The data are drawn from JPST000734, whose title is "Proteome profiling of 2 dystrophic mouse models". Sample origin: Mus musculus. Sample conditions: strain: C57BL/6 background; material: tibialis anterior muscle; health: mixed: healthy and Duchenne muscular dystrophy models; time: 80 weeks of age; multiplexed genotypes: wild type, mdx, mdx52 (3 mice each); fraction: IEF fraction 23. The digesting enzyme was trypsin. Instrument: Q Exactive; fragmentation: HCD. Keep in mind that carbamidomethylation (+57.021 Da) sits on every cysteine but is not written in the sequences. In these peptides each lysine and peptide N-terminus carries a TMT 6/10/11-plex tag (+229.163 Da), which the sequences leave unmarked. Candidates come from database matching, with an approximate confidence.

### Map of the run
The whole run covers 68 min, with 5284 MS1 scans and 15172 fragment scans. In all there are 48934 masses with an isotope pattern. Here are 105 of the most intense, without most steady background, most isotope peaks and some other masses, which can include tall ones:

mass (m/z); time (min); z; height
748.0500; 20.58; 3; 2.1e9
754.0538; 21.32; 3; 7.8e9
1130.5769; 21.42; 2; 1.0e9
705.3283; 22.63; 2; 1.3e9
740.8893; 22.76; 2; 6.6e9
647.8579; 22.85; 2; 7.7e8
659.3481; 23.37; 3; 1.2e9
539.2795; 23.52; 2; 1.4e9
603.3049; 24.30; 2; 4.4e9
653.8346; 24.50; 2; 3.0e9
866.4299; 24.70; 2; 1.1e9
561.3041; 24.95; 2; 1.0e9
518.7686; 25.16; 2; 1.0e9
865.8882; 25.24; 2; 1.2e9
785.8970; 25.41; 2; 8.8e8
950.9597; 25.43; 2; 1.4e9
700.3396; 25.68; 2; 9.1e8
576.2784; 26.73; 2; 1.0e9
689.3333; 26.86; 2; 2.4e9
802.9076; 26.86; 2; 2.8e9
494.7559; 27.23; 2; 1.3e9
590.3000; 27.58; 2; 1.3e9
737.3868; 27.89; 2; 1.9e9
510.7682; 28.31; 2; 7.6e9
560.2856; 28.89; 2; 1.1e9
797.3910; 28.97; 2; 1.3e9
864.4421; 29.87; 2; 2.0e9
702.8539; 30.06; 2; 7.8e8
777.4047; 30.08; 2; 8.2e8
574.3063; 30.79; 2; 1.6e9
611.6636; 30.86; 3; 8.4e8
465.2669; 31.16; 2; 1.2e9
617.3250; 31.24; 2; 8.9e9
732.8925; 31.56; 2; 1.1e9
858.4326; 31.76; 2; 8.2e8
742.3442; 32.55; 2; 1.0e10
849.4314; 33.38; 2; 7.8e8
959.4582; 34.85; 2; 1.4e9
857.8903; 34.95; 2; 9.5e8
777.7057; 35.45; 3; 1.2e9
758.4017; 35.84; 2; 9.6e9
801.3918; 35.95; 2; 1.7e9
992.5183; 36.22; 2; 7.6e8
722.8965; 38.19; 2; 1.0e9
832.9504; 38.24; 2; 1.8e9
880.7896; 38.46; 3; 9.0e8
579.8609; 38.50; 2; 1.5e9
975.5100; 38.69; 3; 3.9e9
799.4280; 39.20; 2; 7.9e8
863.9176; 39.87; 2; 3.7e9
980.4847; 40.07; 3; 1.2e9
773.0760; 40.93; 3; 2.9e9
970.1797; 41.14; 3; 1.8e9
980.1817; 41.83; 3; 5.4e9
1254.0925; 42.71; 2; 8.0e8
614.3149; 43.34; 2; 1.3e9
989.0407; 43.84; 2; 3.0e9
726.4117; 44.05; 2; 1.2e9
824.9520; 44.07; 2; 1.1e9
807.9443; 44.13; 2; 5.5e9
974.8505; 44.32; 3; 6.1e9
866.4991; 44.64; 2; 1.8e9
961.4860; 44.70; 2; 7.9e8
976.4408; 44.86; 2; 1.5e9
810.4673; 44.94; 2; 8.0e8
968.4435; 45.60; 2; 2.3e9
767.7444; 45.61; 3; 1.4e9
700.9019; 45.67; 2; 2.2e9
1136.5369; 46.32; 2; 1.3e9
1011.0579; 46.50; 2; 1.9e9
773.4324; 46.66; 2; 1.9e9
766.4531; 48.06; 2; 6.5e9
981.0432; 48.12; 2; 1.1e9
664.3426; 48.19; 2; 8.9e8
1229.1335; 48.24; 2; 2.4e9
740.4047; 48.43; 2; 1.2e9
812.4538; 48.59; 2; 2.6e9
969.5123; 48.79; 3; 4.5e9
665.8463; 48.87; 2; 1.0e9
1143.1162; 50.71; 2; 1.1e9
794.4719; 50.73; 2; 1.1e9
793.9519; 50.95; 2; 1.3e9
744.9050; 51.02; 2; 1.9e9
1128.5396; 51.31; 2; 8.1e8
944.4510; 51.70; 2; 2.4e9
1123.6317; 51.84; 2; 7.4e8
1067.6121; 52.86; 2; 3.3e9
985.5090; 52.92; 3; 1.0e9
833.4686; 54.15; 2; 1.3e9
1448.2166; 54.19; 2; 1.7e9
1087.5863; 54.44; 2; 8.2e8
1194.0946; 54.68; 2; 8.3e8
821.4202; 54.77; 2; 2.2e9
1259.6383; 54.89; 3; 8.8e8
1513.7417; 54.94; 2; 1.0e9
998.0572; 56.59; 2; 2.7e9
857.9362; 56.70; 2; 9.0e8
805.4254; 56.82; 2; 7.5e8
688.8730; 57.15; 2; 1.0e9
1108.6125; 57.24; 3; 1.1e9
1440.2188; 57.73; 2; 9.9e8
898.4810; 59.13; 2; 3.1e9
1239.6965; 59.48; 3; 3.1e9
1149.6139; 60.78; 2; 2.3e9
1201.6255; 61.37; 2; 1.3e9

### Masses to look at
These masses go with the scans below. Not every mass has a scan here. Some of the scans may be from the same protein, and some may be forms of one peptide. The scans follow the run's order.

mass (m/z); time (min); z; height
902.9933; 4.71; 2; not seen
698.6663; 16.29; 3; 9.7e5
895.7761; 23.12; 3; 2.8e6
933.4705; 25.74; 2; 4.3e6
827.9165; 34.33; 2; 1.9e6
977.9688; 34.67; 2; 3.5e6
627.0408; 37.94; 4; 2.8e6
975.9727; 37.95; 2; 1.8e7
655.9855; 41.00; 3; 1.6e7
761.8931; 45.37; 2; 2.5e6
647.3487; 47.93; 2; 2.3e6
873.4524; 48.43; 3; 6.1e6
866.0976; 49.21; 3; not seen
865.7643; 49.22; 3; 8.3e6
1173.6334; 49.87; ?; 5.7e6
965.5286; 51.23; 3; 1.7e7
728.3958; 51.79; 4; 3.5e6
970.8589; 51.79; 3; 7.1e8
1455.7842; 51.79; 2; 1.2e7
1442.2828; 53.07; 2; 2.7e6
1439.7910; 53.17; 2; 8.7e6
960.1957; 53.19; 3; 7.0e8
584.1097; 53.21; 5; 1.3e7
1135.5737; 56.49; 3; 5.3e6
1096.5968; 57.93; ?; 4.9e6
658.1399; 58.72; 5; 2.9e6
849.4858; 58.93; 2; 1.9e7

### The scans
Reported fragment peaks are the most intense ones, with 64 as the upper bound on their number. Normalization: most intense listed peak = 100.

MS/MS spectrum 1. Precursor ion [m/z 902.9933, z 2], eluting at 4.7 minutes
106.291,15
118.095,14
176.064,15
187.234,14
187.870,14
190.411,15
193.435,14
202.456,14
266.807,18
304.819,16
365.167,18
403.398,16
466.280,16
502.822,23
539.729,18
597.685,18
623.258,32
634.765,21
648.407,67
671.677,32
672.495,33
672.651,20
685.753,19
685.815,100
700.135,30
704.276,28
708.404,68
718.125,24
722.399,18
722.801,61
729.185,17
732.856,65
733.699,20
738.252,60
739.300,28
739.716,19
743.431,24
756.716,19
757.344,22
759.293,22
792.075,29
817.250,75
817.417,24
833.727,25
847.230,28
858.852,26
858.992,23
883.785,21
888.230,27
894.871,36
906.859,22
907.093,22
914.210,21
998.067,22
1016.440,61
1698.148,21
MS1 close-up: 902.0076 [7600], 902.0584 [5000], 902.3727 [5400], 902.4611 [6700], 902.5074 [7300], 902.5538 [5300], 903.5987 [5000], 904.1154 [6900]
Candidates: no reliable match

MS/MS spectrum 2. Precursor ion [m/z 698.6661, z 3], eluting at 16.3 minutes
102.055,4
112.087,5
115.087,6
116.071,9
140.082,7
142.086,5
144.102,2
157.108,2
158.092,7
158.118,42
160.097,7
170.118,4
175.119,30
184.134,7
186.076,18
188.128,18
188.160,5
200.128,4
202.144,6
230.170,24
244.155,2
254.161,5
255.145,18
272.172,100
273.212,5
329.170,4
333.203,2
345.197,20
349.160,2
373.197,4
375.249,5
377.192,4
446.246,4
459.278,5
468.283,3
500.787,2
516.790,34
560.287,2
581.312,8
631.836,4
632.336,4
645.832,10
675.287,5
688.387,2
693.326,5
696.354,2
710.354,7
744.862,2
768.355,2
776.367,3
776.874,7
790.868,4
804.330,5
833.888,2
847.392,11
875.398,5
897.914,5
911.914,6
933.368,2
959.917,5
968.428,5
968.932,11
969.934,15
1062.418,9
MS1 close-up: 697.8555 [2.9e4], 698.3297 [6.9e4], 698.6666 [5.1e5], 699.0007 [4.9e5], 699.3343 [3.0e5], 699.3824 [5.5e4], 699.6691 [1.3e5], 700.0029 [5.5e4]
Candidates:
#1 DTNKDEEECNEPR | 0.99
Protein: E3 ubiquitin-protein ligase HECTD1 (Hectd1, Q69ZR2)
Fragment matches:
102.055: Imm-E
112.087: Imm-R-NH3
157.108: y1-H2O
158.092: y1-NH3
175.119: y1
230.170: tag ion
254.161: y2-H2O
255.145: y2-NH3
272.172: y2
345.197: b1
446.246: b2
459.278: b4 2+
516.790: b5 2+
560.287: b3
581.312: b6 2+
645.832: b7 2+
675.287: y5
688.387: int. TNKD
710.354: b8 2+
804.330: y6
847.392: b10 2+
875.398: y12 2+
911.914: b11 2+
933.368: y7
1062.418: y8

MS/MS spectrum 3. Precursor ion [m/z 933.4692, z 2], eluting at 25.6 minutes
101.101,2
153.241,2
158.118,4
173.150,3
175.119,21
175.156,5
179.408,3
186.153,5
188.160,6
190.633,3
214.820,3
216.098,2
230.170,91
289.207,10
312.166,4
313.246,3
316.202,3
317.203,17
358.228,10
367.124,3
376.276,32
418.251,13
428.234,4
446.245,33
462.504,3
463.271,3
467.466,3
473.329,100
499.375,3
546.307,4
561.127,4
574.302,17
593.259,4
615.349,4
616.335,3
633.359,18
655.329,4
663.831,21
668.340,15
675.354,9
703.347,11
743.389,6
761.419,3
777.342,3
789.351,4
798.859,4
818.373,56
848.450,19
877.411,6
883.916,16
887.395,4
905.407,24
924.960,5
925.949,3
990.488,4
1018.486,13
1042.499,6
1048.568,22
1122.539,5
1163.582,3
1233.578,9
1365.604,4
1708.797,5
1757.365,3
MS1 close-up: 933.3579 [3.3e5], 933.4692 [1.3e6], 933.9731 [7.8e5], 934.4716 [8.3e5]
Candidates:
#1 SEQEDSLSQCPK | 0.99
Protein: Alpha-protein kinase 3 (Alpk3, Q924C5)
Fragment matches:
216.098: int. SQ
230.170: tag ion
289.207: a1
317.203: b1
376.276: y1
418.251: a2
428.234: b2-H2O
446.245: b2
473.329: y2
546.307: a3
574.302: b3
615.349: y3-H2O
616.335: y3-NH3
633.359: y3
675.354: a4
703.347: b4
761.419: y4
818.373: b5
848.450: y5
877.411: a6
887.395: b6-H2O
905.407: b6
924.960: precursor-NH3 2+
990.488: a7
1018.486: b7
1048.568: y7
1233.578: b9

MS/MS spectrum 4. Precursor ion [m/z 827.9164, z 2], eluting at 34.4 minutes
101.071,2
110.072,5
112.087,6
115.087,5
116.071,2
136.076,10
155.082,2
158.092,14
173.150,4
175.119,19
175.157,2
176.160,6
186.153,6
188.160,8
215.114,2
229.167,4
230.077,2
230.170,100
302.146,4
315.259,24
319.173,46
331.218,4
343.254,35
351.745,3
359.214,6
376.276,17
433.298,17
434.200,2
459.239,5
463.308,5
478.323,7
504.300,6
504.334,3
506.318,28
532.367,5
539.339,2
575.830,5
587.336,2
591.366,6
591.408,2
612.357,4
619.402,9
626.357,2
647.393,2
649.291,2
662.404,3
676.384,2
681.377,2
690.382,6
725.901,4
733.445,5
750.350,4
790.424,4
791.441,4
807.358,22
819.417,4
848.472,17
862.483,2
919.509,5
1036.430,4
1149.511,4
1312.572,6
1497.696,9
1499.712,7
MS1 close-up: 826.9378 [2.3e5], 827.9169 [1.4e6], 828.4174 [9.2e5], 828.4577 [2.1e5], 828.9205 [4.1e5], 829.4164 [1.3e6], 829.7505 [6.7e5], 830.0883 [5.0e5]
Candidates:
#1 LYINDASSQDSGR | 0.99
Protein: Isoform 3 of Titin (Ttn, A2ASS6-3)
Fragment matches:
101.071: Imm-Q
112.087: Imm-R-NH3
136.076: Imm-Y
158.092: y1-NH3
175.119: y1
215.114: y2-NH3
230.077: int. ND
230.170: tag ion
302.146: y3-NH3
315.259: a1
319.173: y3
343.254: b1
434.200: y4
478.323: a2
506.318: b2
591.408: a3
619.402: b3
649.291: y6
733.445: b4
807.358: y8
848.472: b5
919.509: b6
1036.430: y10
1149.511: y11
1312.572: y12

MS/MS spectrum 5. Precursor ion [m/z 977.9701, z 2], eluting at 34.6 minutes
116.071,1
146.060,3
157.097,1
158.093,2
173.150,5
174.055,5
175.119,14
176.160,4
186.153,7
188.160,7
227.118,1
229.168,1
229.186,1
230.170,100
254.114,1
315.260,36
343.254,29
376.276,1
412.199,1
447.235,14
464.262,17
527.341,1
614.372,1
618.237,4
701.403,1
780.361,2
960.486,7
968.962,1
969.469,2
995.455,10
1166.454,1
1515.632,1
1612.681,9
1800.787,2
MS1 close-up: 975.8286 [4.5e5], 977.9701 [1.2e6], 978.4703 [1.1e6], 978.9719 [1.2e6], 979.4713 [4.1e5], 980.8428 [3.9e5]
Candidates:
#1 LPSSSSGDQSGSGDW[+3.9949]VR | 0.90
Protein: Beta-sarcoglycan (Sgcb, P82349)
Fragment matches:
158.093: y1-NH3
175.119: y1
230.170: tag ion
315.260: a1
343.254: b1
447.235: y3-NH3
464.262: y3
527.341: b3
614.372: b4
701.403: b5
780.361: y7
960.486: b8
968.962: precursor-H2O 2+
969.469: precursor-H2O 2+ isotope
995.455: y9
1515.632: y15
1612.681: y16

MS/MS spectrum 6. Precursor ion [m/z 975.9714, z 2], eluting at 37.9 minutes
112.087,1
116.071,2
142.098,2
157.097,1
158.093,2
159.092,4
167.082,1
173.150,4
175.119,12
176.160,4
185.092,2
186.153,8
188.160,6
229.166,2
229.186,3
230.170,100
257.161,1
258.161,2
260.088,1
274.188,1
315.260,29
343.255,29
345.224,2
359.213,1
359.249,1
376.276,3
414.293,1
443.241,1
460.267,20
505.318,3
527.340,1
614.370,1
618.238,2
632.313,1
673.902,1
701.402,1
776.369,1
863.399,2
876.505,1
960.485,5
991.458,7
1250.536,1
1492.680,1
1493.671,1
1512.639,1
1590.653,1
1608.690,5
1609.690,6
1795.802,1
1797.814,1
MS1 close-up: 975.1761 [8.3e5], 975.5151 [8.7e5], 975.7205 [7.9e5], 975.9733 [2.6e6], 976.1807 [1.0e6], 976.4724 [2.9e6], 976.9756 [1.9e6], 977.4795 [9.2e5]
Compared with scan 5, this peptide measures about 4.00 Da lighter. The peaks in common include that scan's b1, b3, b4, b5, b8 and y1. Moved by the same mass: that scan's y3 to 460.267, y7 to 776.369, y9 to 991.458, y16 to 1608.690.
Candidates:
#1 LPSSSSGDQSGSGDWVR | 0.99
Protein: Beta-sarcoglycan (Sgcb, P82349)
Fragment matches:
112.087: Imm-R-NH3
157.097: int. PS-CO
158.093: y1-NH3
159.092: Imm-W
167.082: int. PS-H2O
175.119: y1
185.092: int. PS
230.170: tag ion
257.161: y2-NH3
260.088: int. SGD
274.188: y2
315.260: a1
343.255: b1
443.241: y3-NH3
460.267: y3
527.340: b3
614.370: b4
632.313: y5
701.402: b5
776.369: y7
863.399: y8
960.485: b8
991.458: y9
1250.536: y12
1608.690: y16
1609.690: y16 isotope

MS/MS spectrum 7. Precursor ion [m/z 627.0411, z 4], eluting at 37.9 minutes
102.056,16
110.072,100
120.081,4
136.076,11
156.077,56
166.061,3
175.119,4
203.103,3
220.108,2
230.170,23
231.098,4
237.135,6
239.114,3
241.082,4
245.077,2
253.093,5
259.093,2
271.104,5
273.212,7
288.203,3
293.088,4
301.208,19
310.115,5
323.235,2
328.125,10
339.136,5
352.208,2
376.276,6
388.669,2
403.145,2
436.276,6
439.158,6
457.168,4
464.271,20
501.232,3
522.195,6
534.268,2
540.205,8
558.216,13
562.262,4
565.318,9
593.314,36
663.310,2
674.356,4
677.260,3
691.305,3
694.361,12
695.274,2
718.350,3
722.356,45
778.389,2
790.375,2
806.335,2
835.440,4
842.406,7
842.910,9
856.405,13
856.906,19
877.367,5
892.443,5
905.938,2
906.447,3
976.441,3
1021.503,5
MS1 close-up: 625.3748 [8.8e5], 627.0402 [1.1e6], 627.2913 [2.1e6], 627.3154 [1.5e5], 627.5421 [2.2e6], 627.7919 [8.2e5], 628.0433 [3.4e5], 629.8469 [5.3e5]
Candidates:
#1 AYEEIADEERFEVHTEGDH | 0.99
Protein: Myomesin 2 (Myom2, Q14BI5)
Fragment matches:
102.056: Imm-E
110.072: Imm-H
120.081: Imm-F
136.076: Imm-Y
156.077: y1
203.103: int. TE-CO
230.170: tag ion
231.098: int. TE
237.135: int. VH
239.114: int. HT
241.082: int. EE-H2O
245.077: int. DE
253.093: y2-H2O
259.093: int. EE
271.104: y2
273.212: a1
301.208: b1
310.115: y3-H2O
328.125: y3
339.136: y6-H2O 2+
388.669: y7-H2O 2+
403.145: int. TEGD
436.276: a2
439.158: y4-H2O
457.168: y4
464.271: b2
540.205: y5-H2O
558.216: y5
562.262: int. EERF
565.318: a3
593.314: b3
677.260: y6-H2O
694.361: a4
695.274: y6
718.350: b10 2+
722.356: b4
835.440: b5
856.405: b12 2+
856.906: b12 2+ isotope
905.938: b13 2+
906.447: b13 2+ isotope
1021.503: b7

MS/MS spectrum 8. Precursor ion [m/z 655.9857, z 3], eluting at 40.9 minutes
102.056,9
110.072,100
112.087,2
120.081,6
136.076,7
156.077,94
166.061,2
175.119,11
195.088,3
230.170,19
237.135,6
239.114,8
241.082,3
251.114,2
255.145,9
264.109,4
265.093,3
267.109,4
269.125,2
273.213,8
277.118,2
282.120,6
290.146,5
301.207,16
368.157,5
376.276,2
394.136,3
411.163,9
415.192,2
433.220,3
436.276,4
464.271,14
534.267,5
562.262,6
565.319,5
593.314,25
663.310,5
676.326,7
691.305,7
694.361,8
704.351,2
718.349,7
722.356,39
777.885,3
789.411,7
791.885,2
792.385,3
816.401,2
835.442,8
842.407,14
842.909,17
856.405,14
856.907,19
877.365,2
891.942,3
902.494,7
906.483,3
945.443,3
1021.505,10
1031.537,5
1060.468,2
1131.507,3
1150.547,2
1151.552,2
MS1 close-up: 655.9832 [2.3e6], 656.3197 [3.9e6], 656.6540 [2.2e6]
Relative to scan 7, this peptide measures about 539.20 Da lighter. The peaks in common include scan 7's b2, b3, b4, b5, b7, b10 2+, b12 2+ and y1.
Candidates:
#1 AYEEIADEERFEVH | 0.99
Protein: Myomesin 2 (Myom2, Q14BI5)
Fragment matches:
102.056: Imm-E
110.072: Imm-H
112.087: Imm-R-NH3
120.081: Imm-F
136.076: Imm-Y
156.077: y1
230.170: tag ion
237.135: y2-H2O
255.145: y2
273.213: a1
277.118: int. FE
301.207: b1
415.192: int. EER
433.220: int. ERF
436.276: a2
464.271: b2
562.262: int. EERF
565.319: a3
593.314: b3
694.361: a4
704.351: b4-H2O
718.349: b10 2+
722.356: b4
791.885: b11 2+
792.385: b11 2+ isotope
816.401: y6
835.442: b5
856.405: b12 2+
856.907: b12 2+ isotope
906.483: b6
945.443: y7
1021.505: b7
1060.468: y8
1131.507: y9
1150.547: b8
1151.552: b8 isotope

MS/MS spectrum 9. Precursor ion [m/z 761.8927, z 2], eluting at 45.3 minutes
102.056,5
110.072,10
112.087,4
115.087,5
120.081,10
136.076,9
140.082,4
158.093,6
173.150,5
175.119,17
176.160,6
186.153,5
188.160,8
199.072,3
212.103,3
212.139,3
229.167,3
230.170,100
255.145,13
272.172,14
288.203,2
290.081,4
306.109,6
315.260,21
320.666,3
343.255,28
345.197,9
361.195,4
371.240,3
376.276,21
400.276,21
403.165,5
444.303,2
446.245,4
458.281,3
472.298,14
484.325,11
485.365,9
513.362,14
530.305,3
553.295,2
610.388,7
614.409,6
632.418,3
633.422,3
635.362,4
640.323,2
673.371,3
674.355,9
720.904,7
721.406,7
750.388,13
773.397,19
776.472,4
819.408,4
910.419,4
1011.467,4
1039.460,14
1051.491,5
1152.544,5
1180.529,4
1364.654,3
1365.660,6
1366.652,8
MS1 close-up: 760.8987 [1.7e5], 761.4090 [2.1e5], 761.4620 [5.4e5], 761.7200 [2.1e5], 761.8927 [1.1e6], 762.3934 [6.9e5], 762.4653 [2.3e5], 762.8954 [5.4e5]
Candidates:
#1 IEYDCELVPR | 0.99
Protein: Protein RCC2 (Rcc2, Q8BK67)
Fragment matches:
102.056: Imm-E
112.087: Imm-R-NH3
136.076: Imm-Y
158.093: y1-NH3
175.119: y1
230.170: tag ion
255.145: y2-NH3
272.172: y2
315.260: a1
343.255: b1
371.240: y3
403.165: int. CEL
444.303: a2
472.298: b2
484.325: y4
635.362: b3
750.388: b4
773.397: y6
910.419: b5
1011.467: a6
1039.460: b6
1051.491: y8
1152.544: b7
1180.529: y9

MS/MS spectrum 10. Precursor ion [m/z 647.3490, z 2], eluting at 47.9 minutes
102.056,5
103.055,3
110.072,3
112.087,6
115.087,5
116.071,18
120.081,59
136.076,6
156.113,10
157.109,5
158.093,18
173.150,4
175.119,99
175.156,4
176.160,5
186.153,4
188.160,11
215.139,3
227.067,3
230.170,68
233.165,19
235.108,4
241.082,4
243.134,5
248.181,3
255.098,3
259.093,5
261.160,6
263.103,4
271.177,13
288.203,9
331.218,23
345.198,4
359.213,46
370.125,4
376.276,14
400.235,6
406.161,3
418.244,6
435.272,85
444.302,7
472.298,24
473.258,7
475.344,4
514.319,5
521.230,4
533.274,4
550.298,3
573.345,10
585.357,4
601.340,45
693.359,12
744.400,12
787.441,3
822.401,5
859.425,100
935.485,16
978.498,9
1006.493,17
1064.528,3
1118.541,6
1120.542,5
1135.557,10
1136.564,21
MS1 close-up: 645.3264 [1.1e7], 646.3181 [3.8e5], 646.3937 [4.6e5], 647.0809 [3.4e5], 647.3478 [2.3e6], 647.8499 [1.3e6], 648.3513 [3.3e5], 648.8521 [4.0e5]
Candidates:
#1 ELEE[+14.0157]DFIR | 0.90
Protein: Coactosin-like protein (Cotl1, Q9CQI6)
Fragment matches:
102.056: Imm-E
112.087: Imm-R-NH3
120.081: Imm-F
157.109: y1-H2O
158.093: y1-NH3
175.119: y1
215.139: int. LE-CO
230.170: tag ion
233.165: int. FI-CO
235.108: int. DF-CO
241.082: int. E[+14.0157]D-H2O
243.134: int. LE
259.093: int. E[+14.0157]D
261.160: int. FI
263.103: int. DF
271.177: y2-NH3
288.203: y2
331.218: a1
359.213: b1
406.161: int. E[+14.0157]DF
418.244: y3-NH3
435.272: y3
444.302: a2
472.298: b2
533.274: y4-NH3
550.298: y4
573.345: a3
601.340: b3
693.359: y5
744.400: b4
822.401: y6
859.425: b5
935.485: y7
978.498: a6
1006.493: b6

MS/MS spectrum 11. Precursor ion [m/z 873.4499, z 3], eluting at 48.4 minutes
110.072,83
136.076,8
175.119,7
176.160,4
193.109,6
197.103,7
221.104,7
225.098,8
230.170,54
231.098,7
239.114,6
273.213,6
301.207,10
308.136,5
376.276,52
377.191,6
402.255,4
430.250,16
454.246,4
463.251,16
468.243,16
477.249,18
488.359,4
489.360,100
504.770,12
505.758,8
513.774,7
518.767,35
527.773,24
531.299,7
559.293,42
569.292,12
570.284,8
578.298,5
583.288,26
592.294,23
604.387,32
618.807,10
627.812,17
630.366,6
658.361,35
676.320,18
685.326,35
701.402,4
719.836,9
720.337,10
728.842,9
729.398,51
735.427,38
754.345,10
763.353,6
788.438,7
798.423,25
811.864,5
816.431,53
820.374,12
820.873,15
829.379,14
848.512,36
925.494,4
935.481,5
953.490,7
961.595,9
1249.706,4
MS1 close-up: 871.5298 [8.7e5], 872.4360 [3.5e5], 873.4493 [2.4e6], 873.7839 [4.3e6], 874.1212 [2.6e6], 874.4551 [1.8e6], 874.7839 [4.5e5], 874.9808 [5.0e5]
Candidates:
#1 AEEVASHTEADSSNIIMDLK | 0.99
Protein: Isoform 3 of Titin (Ttn, A2ASS6-3)
Fragment matches:
110.072: Imm-H
197.103: int. SH-CO
221.104: int. HT-H2O
225.098: int. SH
230.170: tag ion
231.098: int. TE
239.114: int. HT
273.213: a1
301.207: b1
376.276: y1
402.255: a2
430.250: b2
468.243: b7-H2O 2+
477.249: b7 2+
489.360: y2
518.767: b8-H2O 2+
527.773: b8 2+
531.299: a3
559.293: b3
583.288: b9-H2O 2+
592.294: b9 2+
604.387: y3
618.807: b10-H2O 2+
627.812: b10 2+
630.366: a4
658.361: b4
676.320: b11-H2O 2+
685.326: b11 2+
701.402: a5
719.836: b12-H2O 2+
720.337: b12-H2O 2+ isotope
728.842: b12 2+
729.398: b5
735.427: y4
763.353: b13-H2O 2+
788.438: a6
798.423: b6-H2O
816.431: b6
820.374: b14-H2O 2+
820.873: b14-NH3 2+
829.379: b14 2+
848.512: y5
925.494: a7
935.481: b7-H2O
953.490: b7
961.595: y6
1249.706: y9

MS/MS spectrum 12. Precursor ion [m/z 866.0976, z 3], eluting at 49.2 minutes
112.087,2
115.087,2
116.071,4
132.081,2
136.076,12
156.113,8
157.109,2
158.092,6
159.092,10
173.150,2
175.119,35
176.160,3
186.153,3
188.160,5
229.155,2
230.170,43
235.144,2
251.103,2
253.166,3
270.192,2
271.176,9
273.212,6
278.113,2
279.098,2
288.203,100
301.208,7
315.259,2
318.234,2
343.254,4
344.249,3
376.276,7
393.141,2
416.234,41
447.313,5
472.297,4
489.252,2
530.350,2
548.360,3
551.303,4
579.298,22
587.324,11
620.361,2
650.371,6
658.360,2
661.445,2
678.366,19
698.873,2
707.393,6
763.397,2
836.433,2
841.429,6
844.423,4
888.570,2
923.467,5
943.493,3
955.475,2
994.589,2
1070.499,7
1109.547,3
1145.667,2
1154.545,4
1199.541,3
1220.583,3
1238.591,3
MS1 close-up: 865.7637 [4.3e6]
Candidates:
#1 ADYVYNDEWSESKFDIR isolated at M+1 | 0.99
Protein: Isoform 3 of Titin (Ttn, A2ASS6-3)
Fragment matches:
112.087: Imm-R-NH3
136.076: Imm-Y
157.109: y1-H2O
158.092: y1-NH3
159.092: Imm-W
175.119: y1
230.170: tag ion
251.103: int. DY-CO
270.192: y2-H2O
271.176: y2-NH3
273.212: a1
278.113: int. YN
279.098: int. DY
288.203: y2
301.208: b1
393.141: int. YND
416.234: b2
551.303: a3
579.298: b3
620.361: int. KFD
650.371: a4
678.366: b4
698.873: y9 2+
707.393: int. SKFD
763.397: y10 2+
841.429: b5
955.475: b6
994.589: y6
1070.499: b7
1154.545: b15 2+
1199.541: b8

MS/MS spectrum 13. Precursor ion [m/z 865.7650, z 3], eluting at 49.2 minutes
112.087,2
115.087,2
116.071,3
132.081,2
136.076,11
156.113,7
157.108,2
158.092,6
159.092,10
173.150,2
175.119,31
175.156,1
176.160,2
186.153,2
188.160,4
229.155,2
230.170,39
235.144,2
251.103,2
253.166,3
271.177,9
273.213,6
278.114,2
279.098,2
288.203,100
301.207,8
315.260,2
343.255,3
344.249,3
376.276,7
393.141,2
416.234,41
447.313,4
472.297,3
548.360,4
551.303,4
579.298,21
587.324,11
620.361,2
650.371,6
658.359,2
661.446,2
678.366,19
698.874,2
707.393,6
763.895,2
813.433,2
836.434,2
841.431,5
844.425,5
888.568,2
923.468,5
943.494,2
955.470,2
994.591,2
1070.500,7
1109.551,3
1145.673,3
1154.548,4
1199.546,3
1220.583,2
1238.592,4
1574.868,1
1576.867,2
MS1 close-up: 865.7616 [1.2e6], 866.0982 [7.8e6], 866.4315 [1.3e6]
Candidates:
#1 ADYVYNDEWSESKFDIR | 0.99
Protein: Isoform 3 of Titin (Ttn, A2ASS6-3)
Fragment matches:
112.087: Imm-R-NH3
136.076: Imm-Y
157.108: y1-H2O
158.092: y1-NH3
159.092: Imm-W
175.119: y1
230.170: tag ion
251.103: int. DY-CO
271.177: y2-NH3
273.213: a1
278.114: int. YN
279.098: int. DY
288.203: y2
301.207: b1
393.141: int. YND
416.234: b2
551.303: a3
579.298: b3
620.361: int. KFD
650.371: a4
678.366: b4
698.874: y9 2+
707.393: int. SKFD
813.433: a5
841.431: b5
955.470: b6
994.591: y6
1070.500: b7
1154.548: b15 2+
1199.546: b8
Likely also present: LEDAGEVQLTAK (2+), giving y1 376.276, y2 447.313, b2 472.297, y3 548.360, b3 587.324, b4 658.359, y4 661.446, b6 844.425, y6 888.568, b7 943.494, y9 1145.673

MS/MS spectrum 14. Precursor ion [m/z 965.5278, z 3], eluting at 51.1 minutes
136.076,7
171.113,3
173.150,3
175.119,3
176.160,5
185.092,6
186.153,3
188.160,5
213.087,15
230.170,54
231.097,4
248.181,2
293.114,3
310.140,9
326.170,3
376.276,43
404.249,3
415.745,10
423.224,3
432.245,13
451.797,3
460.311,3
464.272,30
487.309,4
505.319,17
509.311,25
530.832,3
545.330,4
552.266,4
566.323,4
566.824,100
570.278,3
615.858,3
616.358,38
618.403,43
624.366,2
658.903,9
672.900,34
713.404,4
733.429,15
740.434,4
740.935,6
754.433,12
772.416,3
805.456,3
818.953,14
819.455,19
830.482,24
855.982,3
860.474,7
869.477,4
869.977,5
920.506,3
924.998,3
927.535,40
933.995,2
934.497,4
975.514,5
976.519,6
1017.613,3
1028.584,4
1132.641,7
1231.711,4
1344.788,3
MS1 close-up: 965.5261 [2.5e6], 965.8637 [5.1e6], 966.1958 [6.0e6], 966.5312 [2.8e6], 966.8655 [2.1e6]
Candidates:
#1 W[+15.9949]LKDDVLYETETPPDLEK | 0.90
Protein: Myomesin 2 (Myom2, Q14BI5)
Fragment matches:
136.076: Imm-Y
185.092: int. PD-CO
213.087: int. PD
230.170: tag ion
231.097: int. ET
293.114: int. YE
310.140: int. PPD
326.170: int. PDL
376.276: y1
404.249: a1
415.745: y5 2+
423.224: int. PPDL
432.245: b1
451.797: b3 2+
464.272: y6 2+
487.309: y2-H2O
505.319: y2
509.311: b4 2+
545.330: b2
552.266: int. PPDLE
566.824: b5 2+
616.358: b6 2+
618.403: y3
672.900: b7 2+
733.429: y4
754.433: b8 2+
818.953: b9 2+
819.455: b9 2+ isotope
830.482: y5
860.474: b10-H2O 2+
869.477: b10 2+
869.977: b10 2+ isotope
924.998: b11-H2O 2+
927.535: y6
933.995: b11 2+
934.497: b11 2+ isotope
975.514: b12-H2O 2+
1017.613: b4
1028.584: y7
1132.641: b5
1231.711: b6
1344.788: b7

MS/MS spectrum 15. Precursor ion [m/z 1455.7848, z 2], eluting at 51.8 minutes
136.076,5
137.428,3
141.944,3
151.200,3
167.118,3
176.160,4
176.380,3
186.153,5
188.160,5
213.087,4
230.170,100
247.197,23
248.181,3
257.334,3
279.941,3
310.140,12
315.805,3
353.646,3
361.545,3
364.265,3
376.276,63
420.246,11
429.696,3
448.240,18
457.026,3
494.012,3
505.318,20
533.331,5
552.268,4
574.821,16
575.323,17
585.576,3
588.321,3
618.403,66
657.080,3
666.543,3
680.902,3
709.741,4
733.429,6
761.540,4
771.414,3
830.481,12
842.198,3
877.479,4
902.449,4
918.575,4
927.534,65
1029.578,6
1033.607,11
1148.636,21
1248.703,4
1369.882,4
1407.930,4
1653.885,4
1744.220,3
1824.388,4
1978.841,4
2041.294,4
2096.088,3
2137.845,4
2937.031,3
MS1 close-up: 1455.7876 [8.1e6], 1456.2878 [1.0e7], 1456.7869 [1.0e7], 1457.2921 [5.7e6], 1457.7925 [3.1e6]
Compared with scan 14, the neutral mass is about 15.99 Da heavier. Recurring here: that scan's y1, y2, y3, y4, y5 and y6. Shifted by that mass, divided by the ion's charge: scan 14's b1 to 448.240, b4 to 1033.607, b5 to 1148.636, b10 2+ to 877.479.
Candidates:
#1 W[+31.9898]LKDDVLYETETPPDLEK | 0.90
Protein: Myomesin 2 (Myom2, Q14BI5)
Fragment matches:
136.076: Imm-Y
213.087: int. PD
230.170: tag ion
310.140: int. PPD
376.276: y1
420.246: a1
448.240: b1
505.318: y2
533.331: a2
552.268: int. PPDLE
588.321: int. KDD
618.403: y3
733.429: y4
830.481: y5
877.479: b10 2+
918.575: b3
927.534: y6
1033.607: b4
1148.636: b5

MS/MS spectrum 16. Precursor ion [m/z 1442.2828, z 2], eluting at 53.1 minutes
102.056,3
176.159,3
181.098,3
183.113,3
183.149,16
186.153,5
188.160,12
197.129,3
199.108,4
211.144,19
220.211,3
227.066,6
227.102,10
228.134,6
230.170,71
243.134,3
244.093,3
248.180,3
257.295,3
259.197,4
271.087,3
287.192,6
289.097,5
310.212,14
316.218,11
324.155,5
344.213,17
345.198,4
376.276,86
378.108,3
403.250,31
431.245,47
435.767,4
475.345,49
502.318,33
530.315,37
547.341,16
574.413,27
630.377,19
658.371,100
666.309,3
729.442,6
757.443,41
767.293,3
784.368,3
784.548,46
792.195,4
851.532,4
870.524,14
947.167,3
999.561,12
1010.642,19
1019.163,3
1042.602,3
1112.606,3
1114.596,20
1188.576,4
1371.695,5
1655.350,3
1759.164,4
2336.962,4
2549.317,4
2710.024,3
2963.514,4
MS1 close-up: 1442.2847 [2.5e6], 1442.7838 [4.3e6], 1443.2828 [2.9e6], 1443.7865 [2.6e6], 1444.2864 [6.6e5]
Candidates:
#1 GGSVQVLEDQELTCQPEPLVVK | 0.99
Protein: Selenium-binding protein 2 (Selenbp2, Q63836) (or a close relative)
Fragment matches:
102.056: Imm-E
183.149: int. PL-CO
199.108: int. PE-CO
211.144: int. PL
227.102: int. PE
228.134: int. VQ
230.170: tag ion
243.134: int. LE
244.093: int. DQ
259.197: a1
287.192: b1
289.097: int. CQ
310.212: int. PLV
316.218: a2
324.155: int. PEP
344.213: b2
376.276: y1
403.250: a3
431.245: b3
475.345: y2
502.318: a4
530.315: b4
574.413: y3
630.377: a5
658.371: b5
729.442: a6
757.443: b6
784.548: y5
870.524: b7
999.561: b8
1010.642: y7
1114.596: b9
1371.695: b11

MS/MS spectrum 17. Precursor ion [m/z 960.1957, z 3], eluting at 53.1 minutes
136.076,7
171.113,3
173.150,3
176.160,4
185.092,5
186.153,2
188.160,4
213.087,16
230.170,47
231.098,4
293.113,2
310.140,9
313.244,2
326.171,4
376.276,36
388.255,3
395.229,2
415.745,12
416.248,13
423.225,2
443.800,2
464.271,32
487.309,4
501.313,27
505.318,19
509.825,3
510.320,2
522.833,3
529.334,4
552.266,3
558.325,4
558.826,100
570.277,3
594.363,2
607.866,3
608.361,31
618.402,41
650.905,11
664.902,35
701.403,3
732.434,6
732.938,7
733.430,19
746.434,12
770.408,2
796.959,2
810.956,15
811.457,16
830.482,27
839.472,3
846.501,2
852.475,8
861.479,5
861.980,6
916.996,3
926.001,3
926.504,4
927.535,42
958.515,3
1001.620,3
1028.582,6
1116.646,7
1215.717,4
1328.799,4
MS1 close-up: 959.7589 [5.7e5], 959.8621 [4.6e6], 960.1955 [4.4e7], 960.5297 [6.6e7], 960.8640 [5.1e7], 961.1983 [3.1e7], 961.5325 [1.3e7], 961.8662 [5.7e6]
Against scan 14, this peptide measures about 16.00 Da lighter. Recurring here: that scan's y2, y3, y4, y5, y5 2+, y6, y6 2+ and y7. Moved by the same mass, divided by the ion's charge: that scan's b1 to 416.248, b2 to 529.334, b3 2+ to 443.800, b4 to 1001.620, b4 2+ to 501.313.
Candidates:
#1 WLKDDVLYETETPPDLEK | 0.99
Protein: Myomesin 2 (Myom2, Q14BI5)
Fragment matches:
136.076: Imm-Y
185.092: int. PD-CO
213.087: int. PD
230.170: tag ion
231.098: int. ET
293.113: int. YE
310.140: int. PPD
326.171: int. PDL
376.276: y1
388.255: a1
415.745: y5 2+
416.248: b1
423.225: int. PPDL
443.800: b3 2+
464.271: y6 2+
487.309: y2-H2O
501.313: b4 2+
505.318: y2
529.334: b2
552.266: int. PPDLE
558.826: b5 2+
608.361: b6 2+
618.402: y3
664.902: b7 2+
701.403: int. LKDD
733.430: y4
746.434: b8 2+
810.956: b9 2+
811.457: b9 2+ isotope
830.482: y5
852.475: b10-H2O 2+
861.479: b10 2+
861.980: b10 2+ isotope
916.996: b11-H2O 2+
926.001: b11 2+
926.504: b11 2+ isotope
927.535: y6
1001.620: b4
1028.582: y7
1116.646: b5
1215.717: b6
1328.799: b7

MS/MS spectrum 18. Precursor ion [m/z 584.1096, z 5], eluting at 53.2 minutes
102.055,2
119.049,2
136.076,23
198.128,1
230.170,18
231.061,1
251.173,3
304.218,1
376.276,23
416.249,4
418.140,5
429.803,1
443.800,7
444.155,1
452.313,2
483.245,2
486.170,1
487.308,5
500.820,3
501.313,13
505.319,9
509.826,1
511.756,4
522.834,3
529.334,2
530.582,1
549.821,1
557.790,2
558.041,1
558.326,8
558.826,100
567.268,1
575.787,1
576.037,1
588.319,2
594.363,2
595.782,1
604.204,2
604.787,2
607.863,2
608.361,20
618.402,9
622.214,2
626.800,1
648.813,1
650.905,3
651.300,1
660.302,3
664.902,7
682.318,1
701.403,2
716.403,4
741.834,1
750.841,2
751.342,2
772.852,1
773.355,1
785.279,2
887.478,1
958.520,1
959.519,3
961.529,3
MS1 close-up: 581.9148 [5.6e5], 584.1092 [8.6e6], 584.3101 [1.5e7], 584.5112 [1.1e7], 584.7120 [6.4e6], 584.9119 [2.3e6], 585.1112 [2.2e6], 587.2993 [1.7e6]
Against scan 17, this peptide measures about 37.95 Da heavier. Shared peaks include that scan's b3 2+, b4 2+, b5 2+, b6 2+, b7 2+, y1, y2 and y3. Shifted by that mass, divided by the ion's charge: that scan's y6 2+ to 483.245.
Candidates:
#1 WLKDDVLYETETPPDLEK with a calcium ion in place of two protons (+37.947 Da) (unlocalised) | 0.90
Protein: Myomesin 2 (Myom2, Q14BI5)
Fragment matches:
102.055: Imm-E
136.076: Imm-Y
230.170: tag ion
231.061: int. DD
376.276: y1
416.249: b1
443.800: b3 2+
483.245: y6 2+
487.308: y2-H2O
501.313: b4 2+
505.319: y2
529.334: b2
549.821: b5-H2O 2+
558.826: b5 2+
588.319: int. KDD
608.361: b6 2+
618.402: y3
648.813: y9 2+
664.902: b7 2+
701.403: int. LKDD

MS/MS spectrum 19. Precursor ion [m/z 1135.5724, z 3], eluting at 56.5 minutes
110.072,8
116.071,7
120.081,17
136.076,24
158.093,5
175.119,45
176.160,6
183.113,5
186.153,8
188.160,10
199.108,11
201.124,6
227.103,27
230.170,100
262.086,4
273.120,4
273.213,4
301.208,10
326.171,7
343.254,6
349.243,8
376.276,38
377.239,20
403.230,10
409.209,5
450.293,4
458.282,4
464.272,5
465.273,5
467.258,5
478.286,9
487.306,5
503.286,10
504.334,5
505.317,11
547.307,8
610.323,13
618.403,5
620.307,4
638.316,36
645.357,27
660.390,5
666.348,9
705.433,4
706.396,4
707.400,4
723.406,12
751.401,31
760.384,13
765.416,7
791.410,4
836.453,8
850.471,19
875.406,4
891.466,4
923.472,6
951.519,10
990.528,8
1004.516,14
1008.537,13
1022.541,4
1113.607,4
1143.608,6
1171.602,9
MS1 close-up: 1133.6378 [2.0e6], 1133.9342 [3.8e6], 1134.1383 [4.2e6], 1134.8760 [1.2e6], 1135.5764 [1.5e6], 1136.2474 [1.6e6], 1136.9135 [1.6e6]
Candidates:
#1 FTCIVTGYPEPEVTWYKDDIELDR | 0.99
Protein: Alpha-protein kinase 3 (Alpk3, Q924C5)
Fragment matches:
120.081: Imm-F
136.076: Imm-Y
158.093: y1-NH3
175.119: y1
183.113: int. VT-H2O
199.108: int. PE-CO
201.124: int. VT
227.103: int. PE
230.170: tag ion
262.086: int. TC
273.120: y2-NH3
326.171: int. PEV
349.243: a1
377.239: b1
403.230: y3
450.293: a2
478.286: b2
610.323: a3
620.307: b3-H2O
638.316: b3
645.357: y5
723.406: a4
751.401: b4
760.384: y6
791.410: y10 2+
850.471: b5
875.406: y7
891.466: y12 2+
951.519: b6
990.528: b7-H2O
1004.516: y14 2+
1008.537: b7
1143.608: a8
1171.602: b8

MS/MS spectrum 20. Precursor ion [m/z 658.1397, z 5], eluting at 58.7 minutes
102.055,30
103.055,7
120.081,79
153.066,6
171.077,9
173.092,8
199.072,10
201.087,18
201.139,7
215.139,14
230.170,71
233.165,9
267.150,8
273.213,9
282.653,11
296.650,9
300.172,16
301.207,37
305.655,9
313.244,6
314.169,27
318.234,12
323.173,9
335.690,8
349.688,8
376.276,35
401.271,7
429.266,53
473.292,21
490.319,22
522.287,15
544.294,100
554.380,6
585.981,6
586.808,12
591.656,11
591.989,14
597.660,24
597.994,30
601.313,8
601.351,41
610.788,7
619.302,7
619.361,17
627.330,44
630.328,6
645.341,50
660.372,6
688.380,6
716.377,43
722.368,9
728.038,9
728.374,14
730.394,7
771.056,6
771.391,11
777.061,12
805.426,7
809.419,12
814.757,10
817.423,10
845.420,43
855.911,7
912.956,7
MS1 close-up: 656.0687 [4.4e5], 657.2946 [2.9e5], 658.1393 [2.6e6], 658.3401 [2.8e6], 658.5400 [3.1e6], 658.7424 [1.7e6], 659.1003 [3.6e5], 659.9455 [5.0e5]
Candidates:
#1 AQDTAELFFEDVRLPANALLGEENK with a calcium ion in place of two protons (+37.947 Da) (unlocalised) | 0.90
Protein: Long-chain specific acyl-CoA dehydrogenase, mitochondrial (Acadl, P51174)
Fragment matches:
102.055: Imm-E
120.081: Imm-F
173.092: int. TA
201.087: int. AE
230.170: tag ion
273.213: a1
301.207: b1
314.169: int. AEL
376.276: y1
401.271: a2
429.266: b2
473.292: y2-NH3
490.319: y2
544.294: b3
601.351: y3-H2O
619.361: y3
627.330: b4-H2O
645.341: b4
688.380: a5
716.377: b5
728.038: y17 3+
728.374: y17 3+ isotope
730.394: y4-H2O
777.061: y18 3+
805.426: y5
814.757: y19 3+
817.423: a6
845.420: b6

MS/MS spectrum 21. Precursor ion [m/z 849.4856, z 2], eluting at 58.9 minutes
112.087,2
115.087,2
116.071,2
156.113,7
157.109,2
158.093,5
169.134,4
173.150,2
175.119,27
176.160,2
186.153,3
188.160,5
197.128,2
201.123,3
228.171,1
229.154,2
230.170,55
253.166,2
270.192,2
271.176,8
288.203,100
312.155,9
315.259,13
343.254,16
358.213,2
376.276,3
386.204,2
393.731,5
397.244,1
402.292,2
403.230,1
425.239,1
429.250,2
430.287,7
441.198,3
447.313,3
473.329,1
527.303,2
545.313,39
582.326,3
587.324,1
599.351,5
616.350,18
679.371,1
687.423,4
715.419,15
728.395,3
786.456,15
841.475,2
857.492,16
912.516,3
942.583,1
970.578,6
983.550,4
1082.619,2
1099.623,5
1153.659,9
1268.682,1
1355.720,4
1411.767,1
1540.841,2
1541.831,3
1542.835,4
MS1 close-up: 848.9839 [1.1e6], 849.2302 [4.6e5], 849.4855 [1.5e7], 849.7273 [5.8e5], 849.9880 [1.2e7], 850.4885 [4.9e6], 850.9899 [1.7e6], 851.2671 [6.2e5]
Candidates: no confident match

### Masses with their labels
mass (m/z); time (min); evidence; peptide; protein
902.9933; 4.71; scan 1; no label; -
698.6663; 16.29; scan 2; DTNKDEEECNEPR; Hectd1
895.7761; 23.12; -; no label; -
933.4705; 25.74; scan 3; SEQEDSLSQCPK; Alpk3
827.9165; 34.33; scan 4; LYINDASSQDSGR; Ttn
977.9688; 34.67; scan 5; LPSSSSGDQSGSGDW[+3.9949]VR; Sgcb
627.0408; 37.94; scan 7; AYEEIADEERFEVHTEGDH; Myom2
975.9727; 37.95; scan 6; LPSSSSGDQSGSGDWVR; Sgcb
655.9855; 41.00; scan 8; AYEEIADEERFEVH; Myom2
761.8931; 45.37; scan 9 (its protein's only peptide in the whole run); IEYDCELVPR; Rcc2 (rests on one peptide)
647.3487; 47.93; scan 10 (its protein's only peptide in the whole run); ELEE[+14.0157]DFIR; Cotl1 (rests on one peptide)
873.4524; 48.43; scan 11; AEEVASHTEADSSNIIMDLK; Ttn
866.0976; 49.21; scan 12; ADYVYNDEWSESKFDIR isolated at M+1; Ttn
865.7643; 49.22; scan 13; ADYVYNDEWSESKFDIR; Ttn
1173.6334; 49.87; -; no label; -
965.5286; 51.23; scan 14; W[+15.9949]LKDDVLYETETPPDLEK; Myom2
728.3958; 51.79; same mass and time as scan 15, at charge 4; W[+31.9898]LKDDVLYETETPPDLEK; Myom2
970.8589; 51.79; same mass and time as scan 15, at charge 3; W[+31.9898]LKDDVLYETETPPDLEK; Myom2
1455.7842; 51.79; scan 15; W[+31.9898]LKDDVLYETETPPDLEK; Myom2
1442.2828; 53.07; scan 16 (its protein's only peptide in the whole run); GGSVQVLEDQELTCQPEPLVVK; Selenbp2 (or a close relative) (rests on one peptide)
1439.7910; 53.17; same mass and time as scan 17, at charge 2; WLKDDVLYETETPPDLEK; Myom2
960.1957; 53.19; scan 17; WLKDDVLYETETPPDLEK; Myom2
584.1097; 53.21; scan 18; WLKDDVLYETETPPDLEK, carrying a calcium ion in place of two protons (+37.947 Da) at an undetermined site; Myom2
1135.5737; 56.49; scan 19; FTCIVTGYPEPEVTWYKDDIELDR; Alpk3
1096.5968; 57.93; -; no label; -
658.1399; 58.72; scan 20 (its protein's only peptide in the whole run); AQDTAELFFEDVRLPANALLGEENK and a calcium ion in place of two protons (+37.947 Da), position not fixed by the fragments; Acadl (rests on one peptide)
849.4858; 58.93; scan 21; no label; -

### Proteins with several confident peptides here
- Scans 3 and 19: 2 peptides of Alpha-protein kinase 3 (Alpk3, Q924C5). These scans cover residues 96-119 and 828-839 of its 1680 residues.
- Scans 4, 11, 12 and 13: 3 peptides of Isoform 3 of Titin (Ttn, A2ASS6-3). These scans cover residues 3627-3643, 4172-4184 and 4464-4483 of its 5508 residues.
- Scans 7, 8, 14, 15, 17 and 18: 3 peptides of Myomesin 2 (Myom2, Q14BI5). These scans cover residues 946-964 and 1163-1180 of its 1463 residues.